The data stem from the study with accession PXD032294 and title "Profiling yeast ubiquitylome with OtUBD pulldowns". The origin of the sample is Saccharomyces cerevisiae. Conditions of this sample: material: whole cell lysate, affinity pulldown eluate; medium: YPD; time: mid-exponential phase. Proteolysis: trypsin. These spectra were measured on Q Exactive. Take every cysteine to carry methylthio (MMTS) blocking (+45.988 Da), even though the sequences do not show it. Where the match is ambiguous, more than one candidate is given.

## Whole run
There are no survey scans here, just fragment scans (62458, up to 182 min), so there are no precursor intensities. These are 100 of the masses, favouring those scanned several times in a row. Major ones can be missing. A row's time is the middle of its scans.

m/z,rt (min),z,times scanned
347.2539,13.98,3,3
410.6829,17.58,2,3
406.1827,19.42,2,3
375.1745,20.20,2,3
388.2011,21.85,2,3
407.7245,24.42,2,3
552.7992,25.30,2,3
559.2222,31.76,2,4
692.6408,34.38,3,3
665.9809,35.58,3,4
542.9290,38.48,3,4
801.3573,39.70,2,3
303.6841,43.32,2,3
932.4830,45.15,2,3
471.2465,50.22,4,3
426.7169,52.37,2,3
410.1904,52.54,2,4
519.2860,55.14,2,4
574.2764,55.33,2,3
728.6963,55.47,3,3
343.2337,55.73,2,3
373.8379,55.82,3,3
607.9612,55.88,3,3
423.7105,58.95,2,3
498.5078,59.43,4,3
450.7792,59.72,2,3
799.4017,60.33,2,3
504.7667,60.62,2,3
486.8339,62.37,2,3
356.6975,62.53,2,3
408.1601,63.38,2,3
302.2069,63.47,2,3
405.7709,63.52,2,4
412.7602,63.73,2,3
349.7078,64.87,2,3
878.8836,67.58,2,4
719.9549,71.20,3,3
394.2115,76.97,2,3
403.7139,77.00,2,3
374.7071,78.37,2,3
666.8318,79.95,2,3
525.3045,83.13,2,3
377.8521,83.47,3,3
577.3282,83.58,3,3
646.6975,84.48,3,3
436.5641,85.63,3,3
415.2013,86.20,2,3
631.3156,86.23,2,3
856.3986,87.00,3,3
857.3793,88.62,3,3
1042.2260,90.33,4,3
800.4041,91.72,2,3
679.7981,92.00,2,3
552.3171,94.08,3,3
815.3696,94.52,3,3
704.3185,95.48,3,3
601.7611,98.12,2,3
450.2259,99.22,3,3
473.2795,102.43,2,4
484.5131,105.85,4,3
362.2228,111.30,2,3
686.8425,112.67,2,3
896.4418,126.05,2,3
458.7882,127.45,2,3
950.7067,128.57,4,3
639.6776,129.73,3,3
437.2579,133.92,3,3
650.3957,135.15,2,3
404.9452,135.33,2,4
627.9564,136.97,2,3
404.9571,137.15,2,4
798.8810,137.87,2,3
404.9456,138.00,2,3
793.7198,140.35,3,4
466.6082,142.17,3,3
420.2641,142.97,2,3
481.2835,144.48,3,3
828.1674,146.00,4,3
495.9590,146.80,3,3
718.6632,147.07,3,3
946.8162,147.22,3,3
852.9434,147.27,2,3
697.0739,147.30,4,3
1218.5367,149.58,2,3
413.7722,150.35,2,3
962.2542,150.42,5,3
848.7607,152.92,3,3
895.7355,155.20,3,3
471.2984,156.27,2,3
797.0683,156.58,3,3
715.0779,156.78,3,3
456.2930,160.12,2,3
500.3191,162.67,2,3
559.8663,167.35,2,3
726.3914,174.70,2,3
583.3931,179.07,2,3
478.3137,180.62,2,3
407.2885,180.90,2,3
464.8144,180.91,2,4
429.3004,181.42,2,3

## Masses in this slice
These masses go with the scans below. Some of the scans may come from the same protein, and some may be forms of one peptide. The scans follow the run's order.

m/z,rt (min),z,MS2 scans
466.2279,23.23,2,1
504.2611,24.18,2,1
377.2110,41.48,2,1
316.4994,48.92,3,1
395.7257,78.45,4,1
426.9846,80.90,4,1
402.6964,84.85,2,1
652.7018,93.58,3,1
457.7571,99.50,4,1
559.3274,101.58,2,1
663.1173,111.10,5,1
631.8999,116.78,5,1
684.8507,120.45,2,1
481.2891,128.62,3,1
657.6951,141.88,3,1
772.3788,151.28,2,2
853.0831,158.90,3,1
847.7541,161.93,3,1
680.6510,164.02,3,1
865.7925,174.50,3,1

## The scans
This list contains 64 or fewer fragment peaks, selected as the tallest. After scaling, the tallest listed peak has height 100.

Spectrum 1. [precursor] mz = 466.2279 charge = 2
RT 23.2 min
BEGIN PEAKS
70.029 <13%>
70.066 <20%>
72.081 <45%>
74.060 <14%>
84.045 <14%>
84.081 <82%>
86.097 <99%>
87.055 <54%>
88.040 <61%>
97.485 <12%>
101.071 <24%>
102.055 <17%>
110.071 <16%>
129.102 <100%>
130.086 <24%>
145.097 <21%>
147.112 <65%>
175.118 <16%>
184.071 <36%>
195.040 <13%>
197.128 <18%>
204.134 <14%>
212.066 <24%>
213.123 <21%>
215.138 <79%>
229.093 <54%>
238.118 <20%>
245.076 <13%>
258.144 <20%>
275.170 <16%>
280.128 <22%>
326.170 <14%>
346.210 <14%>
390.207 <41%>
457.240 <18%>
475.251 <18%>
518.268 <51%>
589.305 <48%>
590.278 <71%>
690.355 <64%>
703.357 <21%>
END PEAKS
Putative peptide: NNLDEAQK
Est. probability: 99%
Source protein: Transcriptional regulatory protein SIN3 (SIN3, P22579)
Fragment matches: {"y1-18": 129.102, "imm L/I": 86.097, "imm K-17": 84.081, "y5": 590.278, "y1": 147.112, "imm D": 88.040, "b2": 229.093, "a1": 87.055, "imm Q": 101.071, "b2-17": 212.066, "y1-17": 130.086, "y6": 703.357, "y2-17": 258.144, "y4-18": 457.240, "y4": 475.251, "imm E": 102.055, "y2": 275.170, "imm E-18": 84.045, "y3": 346.210}

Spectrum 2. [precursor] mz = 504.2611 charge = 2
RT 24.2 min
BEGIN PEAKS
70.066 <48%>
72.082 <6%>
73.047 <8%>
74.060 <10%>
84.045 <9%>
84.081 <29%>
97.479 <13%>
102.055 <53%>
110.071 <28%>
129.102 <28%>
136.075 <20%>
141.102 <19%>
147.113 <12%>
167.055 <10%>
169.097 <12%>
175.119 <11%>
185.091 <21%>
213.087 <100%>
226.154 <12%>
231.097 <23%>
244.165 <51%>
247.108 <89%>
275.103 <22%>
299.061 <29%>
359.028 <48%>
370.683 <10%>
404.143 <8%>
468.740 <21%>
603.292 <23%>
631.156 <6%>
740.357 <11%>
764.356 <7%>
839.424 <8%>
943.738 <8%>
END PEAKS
Putative peptide: APVHTEEPK
Est. probability: 99%
Source protein: Transcriptional regulatory protein SIN3 (SIN3, P22579)
Fragment matches: {"imm E": 102.055, "y2": 244.165, "imm P": 70.066, "imm K-17": 84.081, "y1-18": 129.102, "imm H": 110.071, "y5": 603.292, "y8(2+)": 468.740, "a2": 141.102, "b2": 169.097, "y1": 147.113, "y2-18": 226.154, "y6": 740.357, "y6(2+)": 370.683, "imm T": 74.060, "imm E-18": 84.045, "y7": 839.424, "b7": 764.356, "imm V": 72.082}

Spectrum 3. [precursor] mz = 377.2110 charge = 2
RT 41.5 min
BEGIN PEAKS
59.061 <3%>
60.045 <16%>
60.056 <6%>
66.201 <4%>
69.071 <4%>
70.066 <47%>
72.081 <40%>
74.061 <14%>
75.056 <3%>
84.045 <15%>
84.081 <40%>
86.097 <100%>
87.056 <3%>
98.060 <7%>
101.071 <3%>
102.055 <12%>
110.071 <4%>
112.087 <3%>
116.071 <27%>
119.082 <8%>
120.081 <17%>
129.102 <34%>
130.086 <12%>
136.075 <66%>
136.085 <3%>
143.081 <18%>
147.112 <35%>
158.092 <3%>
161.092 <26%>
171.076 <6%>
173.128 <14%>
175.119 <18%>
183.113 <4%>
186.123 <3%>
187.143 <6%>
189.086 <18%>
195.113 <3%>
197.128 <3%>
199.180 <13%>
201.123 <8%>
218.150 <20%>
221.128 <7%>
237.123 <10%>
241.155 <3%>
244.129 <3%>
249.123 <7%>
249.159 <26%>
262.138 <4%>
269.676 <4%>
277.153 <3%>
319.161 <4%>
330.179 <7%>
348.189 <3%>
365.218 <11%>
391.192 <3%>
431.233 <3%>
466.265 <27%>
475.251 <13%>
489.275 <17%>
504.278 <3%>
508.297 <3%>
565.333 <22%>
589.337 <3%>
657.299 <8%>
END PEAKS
Putative peptide: STVTFAK
Est. probability: 99%
Source protein: Transcriptional regulatory protein SIN3 (SIN3, P22579)
Fragment matches: {"imm V": 72.081, "imm K-17": 84.081, "y1": 147.112, "y1-18": 129.102, "y4": 466.265, "a2": 161.092, "y5": 565.333, "y2": 218.150, "b2": 189.086, "imm F": 120.081, "a1": 60.045, "imm T": 74.061, "y1-17": 130.086, "y3": 365.218, "y2-17": 201.123, "b2-18": 171.076, "y3-17": 348.189}

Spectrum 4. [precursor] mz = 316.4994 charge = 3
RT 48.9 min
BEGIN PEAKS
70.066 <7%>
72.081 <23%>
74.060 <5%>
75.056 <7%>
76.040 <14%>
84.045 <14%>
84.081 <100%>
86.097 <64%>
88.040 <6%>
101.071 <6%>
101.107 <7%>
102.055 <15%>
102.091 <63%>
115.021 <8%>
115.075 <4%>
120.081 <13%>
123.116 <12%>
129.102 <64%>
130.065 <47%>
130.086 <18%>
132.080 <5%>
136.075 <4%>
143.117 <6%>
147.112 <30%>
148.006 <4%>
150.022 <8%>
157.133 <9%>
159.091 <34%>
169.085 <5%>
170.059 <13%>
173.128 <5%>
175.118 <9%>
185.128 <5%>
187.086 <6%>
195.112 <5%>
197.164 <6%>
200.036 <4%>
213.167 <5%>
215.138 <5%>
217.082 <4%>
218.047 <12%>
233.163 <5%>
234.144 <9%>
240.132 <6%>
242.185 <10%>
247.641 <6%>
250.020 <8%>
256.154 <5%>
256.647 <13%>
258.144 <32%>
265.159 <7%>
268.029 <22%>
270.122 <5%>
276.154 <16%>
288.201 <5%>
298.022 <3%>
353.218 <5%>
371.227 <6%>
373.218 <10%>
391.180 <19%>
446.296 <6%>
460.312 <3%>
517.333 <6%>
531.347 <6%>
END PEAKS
Putative peptide: KLEWDEK
Est. probability: 99%
Source protein: 3-keto-steroid reductase ERG27 (ERG27, Q12452)
Fragment matches: {"imm K-17": 84.081, "y1-18": 129.102, "imm L/I": 86.097, "imm W": 159.091, "y2-18": 258.144, "y1": 147.112, "y3": 391.180, "y1-17": 130.086, "y2": 276.154, "imm E": 102.055, "imm E-18": 84.045, "b2": 242.185, "a1": 101.107, "b3": 371.227, "imm D": 88.040, "y1(2+)": 74.060, "b3-18": 353.218}

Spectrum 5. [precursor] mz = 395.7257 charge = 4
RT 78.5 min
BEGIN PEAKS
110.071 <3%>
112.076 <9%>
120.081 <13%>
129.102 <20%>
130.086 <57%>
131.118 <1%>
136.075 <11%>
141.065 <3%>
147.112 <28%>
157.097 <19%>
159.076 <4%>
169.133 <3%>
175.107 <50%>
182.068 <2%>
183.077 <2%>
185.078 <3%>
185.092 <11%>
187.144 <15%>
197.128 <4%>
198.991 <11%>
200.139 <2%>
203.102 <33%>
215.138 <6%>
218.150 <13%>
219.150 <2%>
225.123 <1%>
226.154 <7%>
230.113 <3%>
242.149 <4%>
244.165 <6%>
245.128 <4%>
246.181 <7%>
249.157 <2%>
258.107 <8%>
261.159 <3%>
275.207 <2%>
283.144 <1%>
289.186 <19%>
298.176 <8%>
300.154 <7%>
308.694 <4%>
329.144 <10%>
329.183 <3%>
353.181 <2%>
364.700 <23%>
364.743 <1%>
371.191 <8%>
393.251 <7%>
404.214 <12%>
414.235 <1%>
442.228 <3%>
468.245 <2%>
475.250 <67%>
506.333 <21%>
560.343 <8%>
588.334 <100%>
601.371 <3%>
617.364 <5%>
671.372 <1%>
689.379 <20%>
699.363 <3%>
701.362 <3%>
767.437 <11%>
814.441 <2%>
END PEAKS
Putative peptide: TLNPVLQLSSHDKK
Est. probability: 90%
Source protein: Late secretory pathway protein AVL9 (AVL9, Q12500)
Fragment matches: {"y1-17": 130.086, "y1": 147.112, "y1-18": 129.102, "a2": 187.144, "b2": 215.138, "b2-18": 197.128, "imm H": 110.071, "y6": 701.362, "b3": 329.183, "y7": 814.441, "y2": 275.207}

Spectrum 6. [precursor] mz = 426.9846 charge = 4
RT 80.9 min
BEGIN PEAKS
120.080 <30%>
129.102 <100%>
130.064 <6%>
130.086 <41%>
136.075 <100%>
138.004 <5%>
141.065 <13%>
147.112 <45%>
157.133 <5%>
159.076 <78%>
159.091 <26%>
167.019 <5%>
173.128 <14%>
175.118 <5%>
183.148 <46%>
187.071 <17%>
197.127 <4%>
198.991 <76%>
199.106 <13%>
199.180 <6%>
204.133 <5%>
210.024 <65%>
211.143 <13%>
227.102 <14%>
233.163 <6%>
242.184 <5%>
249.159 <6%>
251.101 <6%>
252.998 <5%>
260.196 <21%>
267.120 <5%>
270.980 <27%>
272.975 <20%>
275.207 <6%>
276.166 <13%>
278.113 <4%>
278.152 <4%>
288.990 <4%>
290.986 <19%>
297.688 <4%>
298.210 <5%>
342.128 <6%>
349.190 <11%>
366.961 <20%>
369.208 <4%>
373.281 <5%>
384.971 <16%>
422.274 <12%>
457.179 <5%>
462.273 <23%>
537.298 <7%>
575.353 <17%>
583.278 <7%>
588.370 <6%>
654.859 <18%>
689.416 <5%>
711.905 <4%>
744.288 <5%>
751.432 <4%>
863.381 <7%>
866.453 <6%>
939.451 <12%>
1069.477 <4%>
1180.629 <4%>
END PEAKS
Putative peptide: DAPIKADKDYSQILK
Est. probability: 99%
Source protein: 26S proteasome regulatory subunit RPN5 (RPN5, Q12250)
Fragment matches: {"imm Y": 136.075, "y1-18": 129.102, "a2": 159.076, "y1": 147.112, "y1-17": 130.086, "y2": 260.196, "y11(2+)": 654.859, "b2": 187.071, "y7": 866.453, "y5": 588.370, "y2-18": 242.184, "y3": 373.281, "y6": 751.432}

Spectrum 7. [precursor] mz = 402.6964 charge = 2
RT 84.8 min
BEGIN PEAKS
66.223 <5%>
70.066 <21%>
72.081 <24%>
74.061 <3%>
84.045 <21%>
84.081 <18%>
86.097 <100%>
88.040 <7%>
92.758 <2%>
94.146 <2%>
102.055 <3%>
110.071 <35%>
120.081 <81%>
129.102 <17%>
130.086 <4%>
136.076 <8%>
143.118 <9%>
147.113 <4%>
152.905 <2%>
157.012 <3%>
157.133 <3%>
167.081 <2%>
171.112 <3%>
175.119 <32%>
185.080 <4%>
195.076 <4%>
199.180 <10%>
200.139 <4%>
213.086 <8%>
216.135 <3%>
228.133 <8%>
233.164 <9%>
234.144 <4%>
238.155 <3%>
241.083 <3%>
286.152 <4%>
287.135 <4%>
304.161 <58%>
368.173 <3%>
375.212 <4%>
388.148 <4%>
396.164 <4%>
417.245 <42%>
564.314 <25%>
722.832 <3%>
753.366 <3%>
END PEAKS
Putative peptide: no confident match

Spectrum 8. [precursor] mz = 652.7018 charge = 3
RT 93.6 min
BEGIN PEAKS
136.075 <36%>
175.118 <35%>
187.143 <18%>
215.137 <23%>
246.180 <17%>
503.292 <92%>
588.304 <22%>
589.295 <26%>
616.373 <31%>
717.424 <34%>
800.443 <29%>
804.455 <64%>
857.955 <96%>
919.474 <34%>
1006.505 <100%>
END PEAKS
Putative peptide: LKDNRPLLSDSTISQLR
Est. probability: 99%
Source protein: Cullin-associated NEDD8-dissociated protein 1 homolog (LAG2, Q92325)
Fragment matches: {"y9": 1006.505, "y15(2+)": 857.955, "y4": 503.292, "y7": 804.455, "y1": 175.118, "y8": 919.474, "y6": 717.424, "y5": 616.373, "y14(2+)": 800.443, "internal TI": 215.137, "internal TI-28": 187.143}

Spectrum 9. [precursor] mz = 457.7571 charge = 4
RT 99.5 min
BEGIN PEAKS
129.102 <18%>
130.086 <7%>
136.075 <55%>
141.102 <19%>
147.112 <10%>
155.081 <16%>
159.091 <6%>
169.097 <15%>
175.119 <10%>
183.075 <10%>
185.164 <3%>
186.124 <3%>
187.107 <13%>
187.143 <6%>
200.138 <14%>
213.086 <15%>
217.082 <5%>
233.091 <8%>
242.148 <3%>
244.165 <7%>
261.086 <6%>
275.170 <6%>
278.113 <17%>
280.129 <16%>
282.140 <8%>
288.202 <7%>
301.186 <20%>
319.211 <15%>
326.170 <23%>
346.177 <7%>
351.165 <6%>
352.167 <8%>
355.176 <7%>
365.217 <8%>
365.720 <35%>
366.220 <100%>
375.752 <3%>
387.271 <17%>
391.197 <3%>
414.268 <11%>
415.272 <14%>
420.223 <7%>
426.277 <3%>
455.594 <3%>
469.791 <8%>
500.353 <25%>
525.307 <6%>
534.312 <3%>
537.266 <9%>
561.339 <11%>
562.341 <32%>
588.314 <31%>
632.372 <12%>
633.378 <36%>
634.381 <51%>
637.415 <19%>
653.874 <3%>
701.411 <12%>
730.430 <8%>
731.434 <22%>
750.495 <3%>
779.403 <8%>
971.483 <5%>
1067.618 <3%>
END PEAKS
Putative peptide: none found

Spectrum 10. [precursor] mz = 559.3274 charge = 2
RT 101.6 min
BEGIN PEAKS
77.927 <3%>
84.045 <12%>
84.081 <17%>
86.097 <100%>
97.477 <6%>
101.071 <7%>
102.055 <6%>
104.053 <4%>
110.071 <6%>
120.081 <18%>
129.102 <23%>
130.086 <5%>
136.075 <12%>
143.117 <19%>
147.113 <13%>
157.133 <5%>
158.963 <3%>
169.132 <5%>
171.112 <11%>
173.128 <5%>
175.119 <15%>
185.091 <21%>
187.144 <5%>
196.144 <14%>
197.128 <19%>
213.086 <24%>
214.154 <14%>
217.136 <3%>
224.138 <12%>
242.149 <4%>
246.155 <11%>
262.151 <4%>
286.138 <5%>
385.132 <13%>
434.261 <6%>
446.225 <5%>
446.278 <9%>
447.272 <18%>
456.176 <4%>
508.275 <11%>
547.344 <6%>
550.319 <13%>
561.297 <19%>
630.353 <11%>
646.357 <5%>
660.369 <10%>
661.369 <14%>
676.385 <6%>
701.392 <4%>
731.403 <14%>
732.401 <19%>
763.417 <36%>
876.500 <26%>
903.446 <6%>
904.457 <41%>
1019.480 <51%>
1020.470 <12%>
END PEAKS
Putative peptide: QLISEISSIK
Est. probability: 99%
Source protein: Transcriptional regulatory protein SIN3 (SIN3, P22579)
Fragment matches: {"imm L/I": 86.097, "y7": 763.417, "y8": 876.500, "y1-18": 129.102, "imm K-17": 84.081, "a2": 214.154, "y1": 147.113, "p-18(2+)": 550.319, "imm E-18": 84.045, "b2-18": 224.138, "a1": 101.071, "y4": 434.261, "y5": 547.344, "y6": 676.385, "imm E": 102.055, "y1-17": 130.086, "b2": 242.149}

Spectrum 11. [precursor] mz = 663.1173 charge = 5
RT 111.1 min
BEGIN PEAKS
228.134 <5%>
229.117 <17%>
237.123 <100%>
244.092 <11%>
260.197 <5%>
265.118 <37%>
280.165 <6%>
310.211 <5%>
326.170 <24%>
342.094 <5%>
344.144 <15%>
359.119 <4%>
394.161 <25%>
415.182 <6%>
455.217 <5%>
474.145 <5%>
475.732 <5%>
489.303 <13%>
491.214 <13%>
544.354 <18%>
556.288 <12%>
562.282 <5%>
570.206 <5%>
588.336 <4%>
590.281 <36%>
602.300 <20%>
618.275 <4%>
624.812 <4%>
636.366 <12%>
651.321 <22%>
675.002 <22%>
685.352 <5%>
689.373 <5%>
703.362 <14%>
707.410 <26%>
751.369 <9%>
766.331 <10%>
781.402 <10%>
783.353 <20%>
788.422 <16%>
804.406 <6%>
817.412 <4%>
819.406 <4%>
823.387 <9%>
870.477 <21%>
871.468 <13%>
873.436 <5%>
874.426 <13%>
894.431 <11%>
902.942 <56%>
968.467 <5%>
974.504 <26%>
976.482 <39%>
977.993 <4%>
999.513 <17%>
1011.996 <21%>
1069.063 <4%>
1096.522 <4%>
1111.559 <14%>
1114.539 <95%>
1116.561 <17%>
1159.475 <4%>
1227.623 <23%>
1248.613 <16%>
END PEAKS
Putative peptide: TYEPVLNEDDLAFGGEANKHHWEDLQKR
Est. probability: 99%
Source protein: 26S proteasome regulatory subunit RPN5 (RPN5, Q12250)
Fragment matches: {"a2": 237.123, "y15(2+)": 902.942, "y16(2+)": 976.482, "b2": 265.118, "b5": 590.281, "y7": 974.504, "b3": 394.161, "internal EPV": 326.170, "y16(3+)": 651.321, "y17(3+)": 675.002, "y17(2+)": 1011.996, "y15(3+)": 602.300, "y4": 544.354, "internal DL": 229.117, "y9": 1248.613, "y6": 788.422, "internal DDL": 344.144, "b6": 703.362, "y8": 1111.559, "b4": 491.214, "y14(2+)": 874.426, "y8(2+)": 556.288, "internal NE": 244.092, "y15-17(2+)": 894.431, "y12(2+)": 781.402, "internal DDLA": 415.182, "internal LN": 228.134, "b6-18": 685.352, "internal NEDD": 474.145, "a5": 562.282, "internal PVL": 310.211, "b7": 817.412, "y9(2+)": 624.812, "b10-17": 1159.475, "internal NED": 359.119}

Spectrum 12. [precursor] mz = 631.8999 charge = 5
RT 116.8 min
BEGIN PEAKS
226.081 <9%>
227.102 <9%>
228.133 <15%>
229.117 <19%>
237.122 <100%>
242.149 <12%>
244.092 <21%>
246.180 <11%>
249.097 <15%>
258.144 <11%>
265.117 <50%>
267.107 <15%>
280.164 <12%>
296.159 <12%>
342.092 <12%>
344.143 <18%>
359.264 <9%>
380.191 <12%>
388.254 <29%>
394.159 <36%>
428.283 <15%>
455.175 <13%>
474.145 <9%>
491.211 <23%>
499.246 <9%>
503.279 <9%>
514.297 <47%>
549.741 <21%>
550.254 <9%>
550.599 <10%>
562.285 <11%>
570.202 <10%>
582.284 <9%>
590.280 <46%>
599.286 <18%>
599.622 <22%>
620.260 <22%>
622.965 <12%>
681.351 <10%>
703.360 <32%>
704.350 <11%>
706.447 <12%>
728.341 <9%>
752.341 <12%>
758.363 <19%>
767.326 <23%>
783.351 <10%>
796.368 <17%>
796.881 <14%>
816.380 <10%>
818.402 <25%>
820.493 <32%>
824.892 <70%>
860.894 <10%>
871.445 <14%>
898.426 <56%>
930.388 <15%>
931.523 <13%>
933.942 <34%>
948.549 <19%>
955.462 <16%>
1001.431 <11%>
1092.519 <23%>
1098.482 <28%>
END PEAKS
Compared with scan 11, this peptide measures about 156.09 Da lighter. Recurring here: scan 11's b2, b3, b4, b5 and b6. Moved by the same mass, divided by the ion's charge: scan 11's y7 to 818.402 (y6 here), y8 to 955.462 (y7 here), y9 to 1092.519 (y8 here), y15(2+) to 824.892 (y14(2+) here), y16(2+) to 898.426 (y15(2+) here).
Putative peptide: TYEPVLNEDDLAFGGEANKHHWEDLQK
Est. probability: 99%
Source protein: 26S proteasome regulatory subunit RPN5 (RPN5, Q12250)
Fragment matches: {"a2": 237.122, "y14(2+)": 824.892, "y15(2+)": 898.426, "b2": 265.117, "b5": 590.280, "b3": 394.159, "y16(2+)": 933.942, "b6": 703.360, "y3": 388.254, "y6": 818.402, "b4": 491.211, "y8": 1092.519, "y15(3+) isotope": 599.622, "internal NE": 244.092, "internal DL": 229.117, "internal DDL": 344.143, "y15(3+)": 599.286, "y7": 955.462, "internal LN": 228.133, "internal LQ": 242.149, "y16(3+)": 622.965, "a5": 562.285, "y2-17": 258.144, "y14-17(2+)": 816.380, "internal NE-18": 226.081, "internal NEDD": 474.145, "internal EP": 227.102, "y4": 503.279}

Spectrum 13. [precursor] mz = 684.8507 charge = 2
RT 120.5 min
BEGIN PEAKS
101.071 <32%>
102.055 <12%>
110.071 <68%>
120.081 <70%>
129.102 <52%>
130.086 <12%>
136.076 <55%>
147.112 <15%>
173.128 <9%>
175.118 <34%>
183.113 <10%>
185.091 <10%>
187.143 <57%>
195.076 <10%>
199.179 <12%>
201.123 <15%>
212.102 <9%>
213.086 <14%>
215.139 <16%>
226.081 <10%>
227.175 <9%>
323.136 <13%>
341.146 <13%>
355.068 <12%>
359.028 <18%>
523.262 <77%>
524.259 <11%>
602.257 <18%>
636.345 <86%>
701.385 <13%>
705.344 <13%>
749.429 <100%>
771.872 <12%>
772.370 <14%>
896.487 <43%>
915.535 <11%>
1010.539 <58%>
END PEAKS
Putative peptide: ETQNFLIFNSR
Est. probability: 99%
Source protein: Late secretory pathway protein AVL9 (AVL9, Q12500)
Fragment matches: {"y6": 749.429, "y5": 636.345, "y4": 523.262, "imm F": 120.081, "y8": 1010.539, "y7": 896.487, "y1": 175.118, "imm Q": 101.071, "b5-18": 602.257, "b2-18": 213.086, "b3-18": 341.146, "internal LI-28": 199.179, "a1": 102.055, "internal LI": 227.175}

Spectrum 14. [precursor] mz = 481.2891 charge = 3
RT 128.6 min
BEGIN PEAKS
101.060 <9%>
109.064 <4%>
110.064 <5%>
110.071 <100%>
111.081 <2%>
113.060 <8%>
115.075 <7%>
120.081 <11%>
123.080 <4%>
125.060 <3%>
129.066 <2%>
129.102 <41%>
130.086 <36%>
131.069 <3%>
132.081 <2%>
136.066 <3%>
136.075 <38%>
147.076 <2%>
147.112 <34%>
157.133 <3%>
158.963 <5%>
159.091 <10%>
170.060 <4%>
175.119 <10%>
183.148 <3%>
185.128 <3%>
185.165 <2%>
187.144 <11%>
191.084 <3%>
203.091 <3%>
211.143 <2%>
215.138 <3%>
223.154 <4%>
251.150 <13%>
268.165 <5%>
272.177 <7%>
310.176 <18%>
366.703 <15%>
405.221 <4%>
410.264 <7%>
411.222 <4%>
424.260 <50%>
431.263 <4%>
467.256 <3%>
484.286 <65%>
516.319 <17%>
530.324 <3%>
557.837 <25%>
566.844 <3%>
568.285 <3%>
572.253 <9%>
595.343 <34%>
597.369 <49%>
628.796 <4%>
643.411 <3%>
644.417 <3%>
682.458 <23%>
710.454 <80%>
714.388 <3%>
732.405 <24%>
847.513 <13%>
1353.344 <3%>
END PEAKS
Putative peptide: RLVDLLHLATYK
Est. probability: 99%
Source protein: 3-keto-steroid reductase ERG27 (ERG27, Q12452)
Fragment matches: {"imm H": 110.071, "b6": 710.454, "b4": 484.286, "b7(2+)": 424.260, "b5": 597.369, "y1-18": 129.102, "imm Y": 136.075, "y1-17": 130.086, "y5": 595.343, "y1": 147.112, "b10-18(2+)": 557.837, "y6": 732.405, "a6": 682.458, "y2": 310.176, "b9(2+)": 516.319, "y6(2+)": 366.703, "b7": 847.513, "internal LH": 251.150, "y3": 411.222, "internal LH-28": 223.154, "internal LA-28": 157.133, "internal LA": 185.128, "y6-18": 714.388, "b10(2+)": 566.844, "b4-17": 467.256, "y2-17(2+)": 147.076}

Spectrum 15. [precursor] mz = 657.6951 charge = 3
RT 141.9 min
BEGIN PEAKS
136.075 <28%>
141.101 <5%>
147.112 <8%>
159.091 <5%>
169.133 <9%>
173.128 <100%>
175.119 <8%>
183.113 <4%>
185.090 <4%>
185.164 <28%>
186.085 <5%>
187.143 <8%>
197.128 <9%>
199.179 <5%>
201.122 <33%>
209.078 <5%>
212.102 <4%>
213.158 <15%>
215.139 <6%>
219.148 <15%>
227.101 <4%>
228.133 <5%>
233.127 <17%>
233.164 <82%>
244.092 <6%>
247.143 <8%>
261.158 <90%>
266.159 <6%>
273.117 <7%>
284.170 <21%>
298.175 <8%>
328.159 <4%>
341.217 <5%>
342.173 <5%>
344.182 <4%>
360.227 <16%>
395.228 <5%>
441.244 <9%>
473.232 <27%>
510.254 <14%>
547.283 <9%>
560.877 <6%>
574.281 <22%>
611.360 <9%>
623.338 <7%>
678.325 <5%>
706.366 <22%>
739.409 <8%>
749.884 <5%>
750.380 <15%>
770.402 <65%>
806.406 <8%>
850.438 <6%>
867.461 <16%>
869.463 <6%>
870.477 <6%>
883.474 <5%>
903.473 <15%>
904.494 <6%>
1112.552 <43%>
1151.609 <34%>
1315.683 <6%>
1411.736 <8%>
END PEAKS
Putative peptide: FLVLSPYGNLQNDLIHK
Est. probability: 99%
Source protein: 26S proteasome regulatory subunit RPN5 (RPN5, Q12250)
Fragment matches: {"b2": 261.158, "a2": 233.164, "y10": 1151.609, "imm Y": 136.075, "y12(2+)": 706.366, "y2": 284.170, "y7": 867.461, "b3": 360.227, "y6": 739.409, "internal LSP": 298.175, "y12": 1411.736, "y1": 147.112, "y7-17": 850.438, "y2-18": 266.159, "y13(2+)": 749.884}

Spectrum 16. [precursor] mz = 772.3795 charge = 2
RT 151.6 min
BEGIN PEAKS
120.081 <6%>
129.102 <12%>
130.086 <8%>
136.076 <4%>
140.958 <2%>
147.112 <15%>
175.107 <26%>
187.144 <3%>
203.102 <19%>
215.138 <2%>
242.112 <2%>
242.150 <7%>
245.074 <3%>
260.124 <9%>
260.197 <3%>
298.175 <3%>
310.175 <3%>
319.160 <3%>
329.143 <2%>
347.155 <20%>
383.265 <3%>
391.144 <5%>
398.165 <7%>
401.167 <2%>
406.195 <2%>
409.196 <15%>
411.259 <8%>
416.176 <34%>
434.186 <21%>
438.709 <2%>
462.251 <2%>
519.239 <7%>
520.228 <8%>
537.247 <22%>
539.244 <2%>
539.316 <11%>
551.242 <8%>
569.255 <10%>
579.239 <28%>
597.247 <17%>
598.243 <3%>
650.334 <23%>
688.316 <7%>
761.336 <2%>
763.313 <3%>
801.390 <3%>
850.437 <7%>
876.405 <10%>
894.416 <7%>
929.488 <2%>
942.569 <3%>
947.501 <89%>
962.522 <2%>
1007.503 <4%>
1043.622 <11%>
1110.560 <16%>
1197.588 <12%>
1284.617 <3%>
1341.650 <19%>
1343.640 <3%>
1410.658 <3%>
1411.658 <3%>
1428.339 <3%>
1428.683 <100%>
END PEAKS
Putative peptide: TTGSMSN(deam)KSNM(ox)KIK
Est. probability: 35%
Close rivals: TTGSMSNKSN(deam)M(ox)KIK, probability 20%; none of these, probability 45%
Source protein: Restriction of telomere capping protein 1 (RTC1, Q08281), if the peptide is right
Fragment matches, taking the likeliest candidate: {"a2": 175.107, "b4": 347.155, "b2": 203.102, "y12": 1341.650, "y1": 147.112, "y1-18": 129.102, "y10": 1197.588, "b3": 260.124, "y1-17": 130.086, "a4": 319.160, "y2": 260.197, "y11": 1284.617, "b3-18": 242.112, "b4-18": 329.143}

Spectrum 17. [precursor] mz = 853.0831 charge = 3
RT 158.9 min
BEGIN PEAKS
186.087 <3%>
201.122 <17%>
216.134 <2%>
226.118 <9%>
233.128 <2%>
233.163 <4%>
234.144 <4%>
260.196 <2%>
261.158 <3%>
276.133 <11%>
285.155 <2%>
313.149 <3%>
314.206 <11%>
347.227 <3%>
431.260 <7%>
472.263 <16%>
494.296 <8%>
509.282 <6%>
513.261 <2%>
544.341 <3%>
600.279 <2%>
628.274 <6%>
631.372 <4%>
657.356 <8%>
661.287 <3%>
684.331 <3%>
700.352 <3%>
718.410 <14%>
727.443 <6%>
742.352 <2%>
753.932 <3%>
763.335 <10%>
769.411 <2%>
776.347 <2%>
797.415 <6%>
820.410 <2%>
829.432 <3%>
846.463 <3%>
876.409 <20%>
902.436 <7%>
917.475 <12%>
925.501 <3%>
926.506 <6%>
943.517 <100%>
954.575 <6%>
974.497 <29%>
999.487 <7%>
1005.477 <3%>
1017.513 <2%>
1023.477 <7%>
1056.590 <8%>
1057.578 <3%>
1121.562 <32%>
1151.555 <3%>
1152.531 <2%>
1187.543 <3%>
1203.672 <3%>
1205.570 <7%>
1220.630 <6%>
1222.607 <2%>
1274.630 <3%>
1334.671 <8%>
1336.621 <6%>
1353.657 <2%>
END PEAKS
Putative peptide: SKDDM(ox)GLIFQANVFGPYYFISK at M+1
Est. probability: 60%
Close rivals: SKDDM(ox)GLIFQ(deam)ANVFGPYYFISK, probability 25%
Source protein: 3-keto-steroid reductase ERG27 (ERG27, Q12452)
Fragment matches, taking the likeliest candidate: {"y9": 1121.562, "y8": 974.497, "b8": 876.409, "y7": 917.475, "b7": 763.335, "y5": 657.356, "y11": 1334.671, "y4": 494.296, "b9": 1023.477, "b21(2+)": 1205.570, "b12": 1336.621, "y10": 1220.630, "y2": 234.144, "b3-18": 313.149, "y3": 347.227, "b9-18": 1005.477, "b2": 216.134, "internal ANV": 285.155, "y6": 820.410}

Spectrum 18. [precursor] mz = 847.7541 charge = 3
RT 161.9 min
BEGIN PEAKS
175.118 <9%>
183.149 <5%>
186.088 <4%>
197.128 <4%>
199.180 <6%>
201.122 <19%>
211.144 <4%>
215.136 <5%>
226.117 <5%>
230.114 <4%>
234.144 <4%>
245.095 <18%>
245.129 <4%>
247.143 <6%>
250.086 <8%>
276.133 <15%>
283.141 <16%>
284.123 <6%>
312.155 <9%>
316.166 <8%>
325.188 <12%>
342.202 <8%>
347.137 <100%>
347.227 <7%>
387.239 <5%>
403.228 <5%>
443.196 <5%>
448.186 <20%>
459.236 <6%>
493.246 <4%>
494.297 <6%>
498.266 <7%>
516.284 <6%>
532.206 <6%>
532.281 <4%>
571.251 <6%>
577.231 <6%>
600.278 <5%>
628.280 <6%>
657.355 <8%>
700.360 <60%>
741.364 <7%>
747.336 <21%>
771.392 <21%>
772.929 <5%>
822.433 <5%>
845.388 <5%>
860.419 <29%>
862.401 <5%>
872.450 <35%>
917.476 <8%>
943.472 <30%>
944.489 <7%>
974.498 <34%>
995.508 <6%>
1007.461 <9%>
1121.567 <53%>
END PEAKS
Putative peptide: SKDDMGLIFQANVFGPYYFISK at M+1
Est. probability: 70%
Close rivals: SKDDMGLIFQAN(deam)VFGPYYFISK, probability 15%; none of these, probability 15%
Source protein: 3-keto-steroid reductase ERG27 (ERG27, Q12452)
Fragment matches, taking the likeliest candidate: {"y9": 1121.567, "y8": 974.498, "b8": 860.419, "b7": 747.336, "y7": 917.476, "y5": 657.355, "y3": 347.227, "y4": 494.297, "y7(2+)": 459.236, "b5": 577.231, "internal PYYF": 571.251, "y2": 234.144}

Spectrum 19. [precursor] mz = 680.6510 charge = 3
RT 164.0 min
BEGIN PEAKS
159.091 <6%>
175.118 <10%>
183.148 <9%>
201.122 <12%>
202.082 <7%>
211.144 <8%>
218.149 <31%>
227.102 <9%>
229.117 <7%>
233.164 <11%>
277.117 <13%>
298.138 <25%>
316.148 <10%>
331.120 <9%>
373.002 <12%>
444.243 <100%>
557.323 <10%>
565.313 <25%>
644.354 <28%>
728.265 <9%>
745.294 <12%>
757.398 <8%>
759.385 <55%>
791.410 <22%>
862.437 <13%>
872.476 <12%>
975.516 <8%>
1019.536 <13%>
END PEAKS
Putative peptide: NSEAEDVFEFLDSLPEAK
Est. probability: 99%
Source protein: Maintenance of telomere capping protein 1 (MTC1, P47018)
Fragment matches: {"y4": 444.243, "y7": 759.385, "y2": 218.149, "y6": 644.354, "internal PEA": 298.138, "y9": 1019.536, "internal FE": 277.117, "y2-17": 201.122, "b7": 745.294, "y8": 872.476, "internal LDS": 316.148, "y5": 557.323, "b7-17": 728.265, "internal PE": 227.102, "internal LP-28": 183.148, "b3": 331.120, "internal LP": 211.144, "b2": 202.082, "internal LD": 229.117}

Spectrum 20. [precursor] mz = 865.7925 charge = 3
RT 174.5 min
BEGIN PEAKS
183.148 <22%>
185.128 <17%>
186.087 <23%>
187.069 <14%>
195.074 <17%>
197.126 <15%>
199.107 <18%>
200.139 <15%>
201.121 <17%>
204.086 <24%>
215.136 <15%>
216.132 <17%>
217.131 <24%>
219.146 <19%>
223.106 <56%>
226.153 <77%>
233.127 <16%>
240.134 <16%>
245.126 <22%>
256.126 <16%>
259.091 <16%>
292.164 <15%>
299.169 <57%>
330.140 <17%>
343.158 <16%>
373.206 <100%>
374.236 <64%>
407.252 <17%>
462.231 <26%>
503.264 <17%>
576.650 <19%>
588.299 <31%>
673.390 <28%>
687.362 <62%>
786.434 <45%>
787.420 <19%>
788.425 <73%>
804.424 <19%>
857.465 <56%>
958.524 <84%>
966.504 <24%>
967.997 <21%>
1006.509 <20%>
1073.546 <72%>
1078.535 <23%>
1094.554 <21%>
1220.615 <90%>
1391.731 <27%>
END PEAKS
Putative peptide: AINYLFVNAAQGIFDGIDWIGAVK
Est. probability: 90%
Source protein: 3-keto-steroid reductase ERG27 (ERG27, Q12452)
Fragment matches: {"y11": 1220.615, "y9": 958.524, "y7": 788.425, "y10": 1073.546, "y4": 374.236, "y13-17(2+)": 687.362, "b3": 299.169, "y6": 673.390, "b4": 462.231, "b9": 1006.509, "b7-17": 804.424, "b2": 185.128}

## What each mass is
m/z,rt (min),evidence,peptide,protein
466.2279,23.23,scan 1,NNLDEAQK,SIN3
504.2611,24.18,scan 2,APVHTEEPK,SIN3
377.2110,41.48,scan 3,STVTFAK,SIN3
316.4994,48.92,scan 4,KLEWDEK,ERG27
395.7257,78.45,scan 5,TLNPVLQLSSHDKK,AVL9
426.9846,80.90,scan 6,DAPIKADKDYSQILK,RPN5
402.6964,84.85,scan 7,no label,-
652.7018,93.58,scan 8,LKDNRPLLSDSTISQLR,LAG2
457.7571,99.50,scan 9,no label,-
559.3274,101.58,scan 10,QLISEISSIK,SIN3
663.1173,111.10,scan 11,TYEPVLNEDDLAFGGEANKHHWEDLQKR,RPN5
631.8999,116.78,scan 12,TYEPVLNEDDLAFGGEANKHHWEDLQK,RPN5
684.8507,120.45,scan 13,ETQNFLIFNSR,AVL9
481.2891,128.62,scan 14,RLVDLLHLATYK,ERG27
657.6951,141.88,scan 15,FLVLSPYGNLQNDLIHK,RPN5
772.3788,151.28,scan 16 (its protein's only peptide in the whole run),TTGSMSN(deam)KSNM(ox)KIK (only a guess),"RTC1, if the peptide is right (rests on one peptide)"
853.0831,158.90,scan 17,SKDDM(ox)GLIFQANVFGPYYFISK at M+1 (uncertain),ERG27
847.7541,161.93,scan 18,SKDDMGLIFQANVFGPYYFISK at M+1 (uncertain),ERG27
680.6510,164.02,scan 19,NSEAEDVFEFLDSLPEAK,MTC1
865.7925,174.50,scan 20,AINYLFVNAAQGIFDGIDWIGAVK,ERG27

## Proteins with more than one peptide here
- Scans 1, 2, 3 and 10: 4 peptides of Transcriptional regulatory protein SIN3 (SIN3, P22579). These scans cover residues 151-159, 947-956, 1176-1182 and 1450-1457 of its 1536 residues.
- Scans 4, 14, 17, 18 and 20: 4 peptides of 3-keto-steroid reductase ERG27 (ERG27, Q12452). These scans cover residues 95-118, 142-163, 207-218 and 329-335 of its 347 residues.
- Scans 5 and 13: 2 peptides of Late secretory pathway protein AVL9 (AVL9, Q12500). These scans cover residues 340-353 and 443-453 of its 764 residues.
- Scans 6, 11, 12 and 15: 4 peptides of 26S proteasome regulatory subunit RPN5 (RPN5, Q12250). These scans cover residues 4-18, 267-283 and 317-344 of its 445 residues.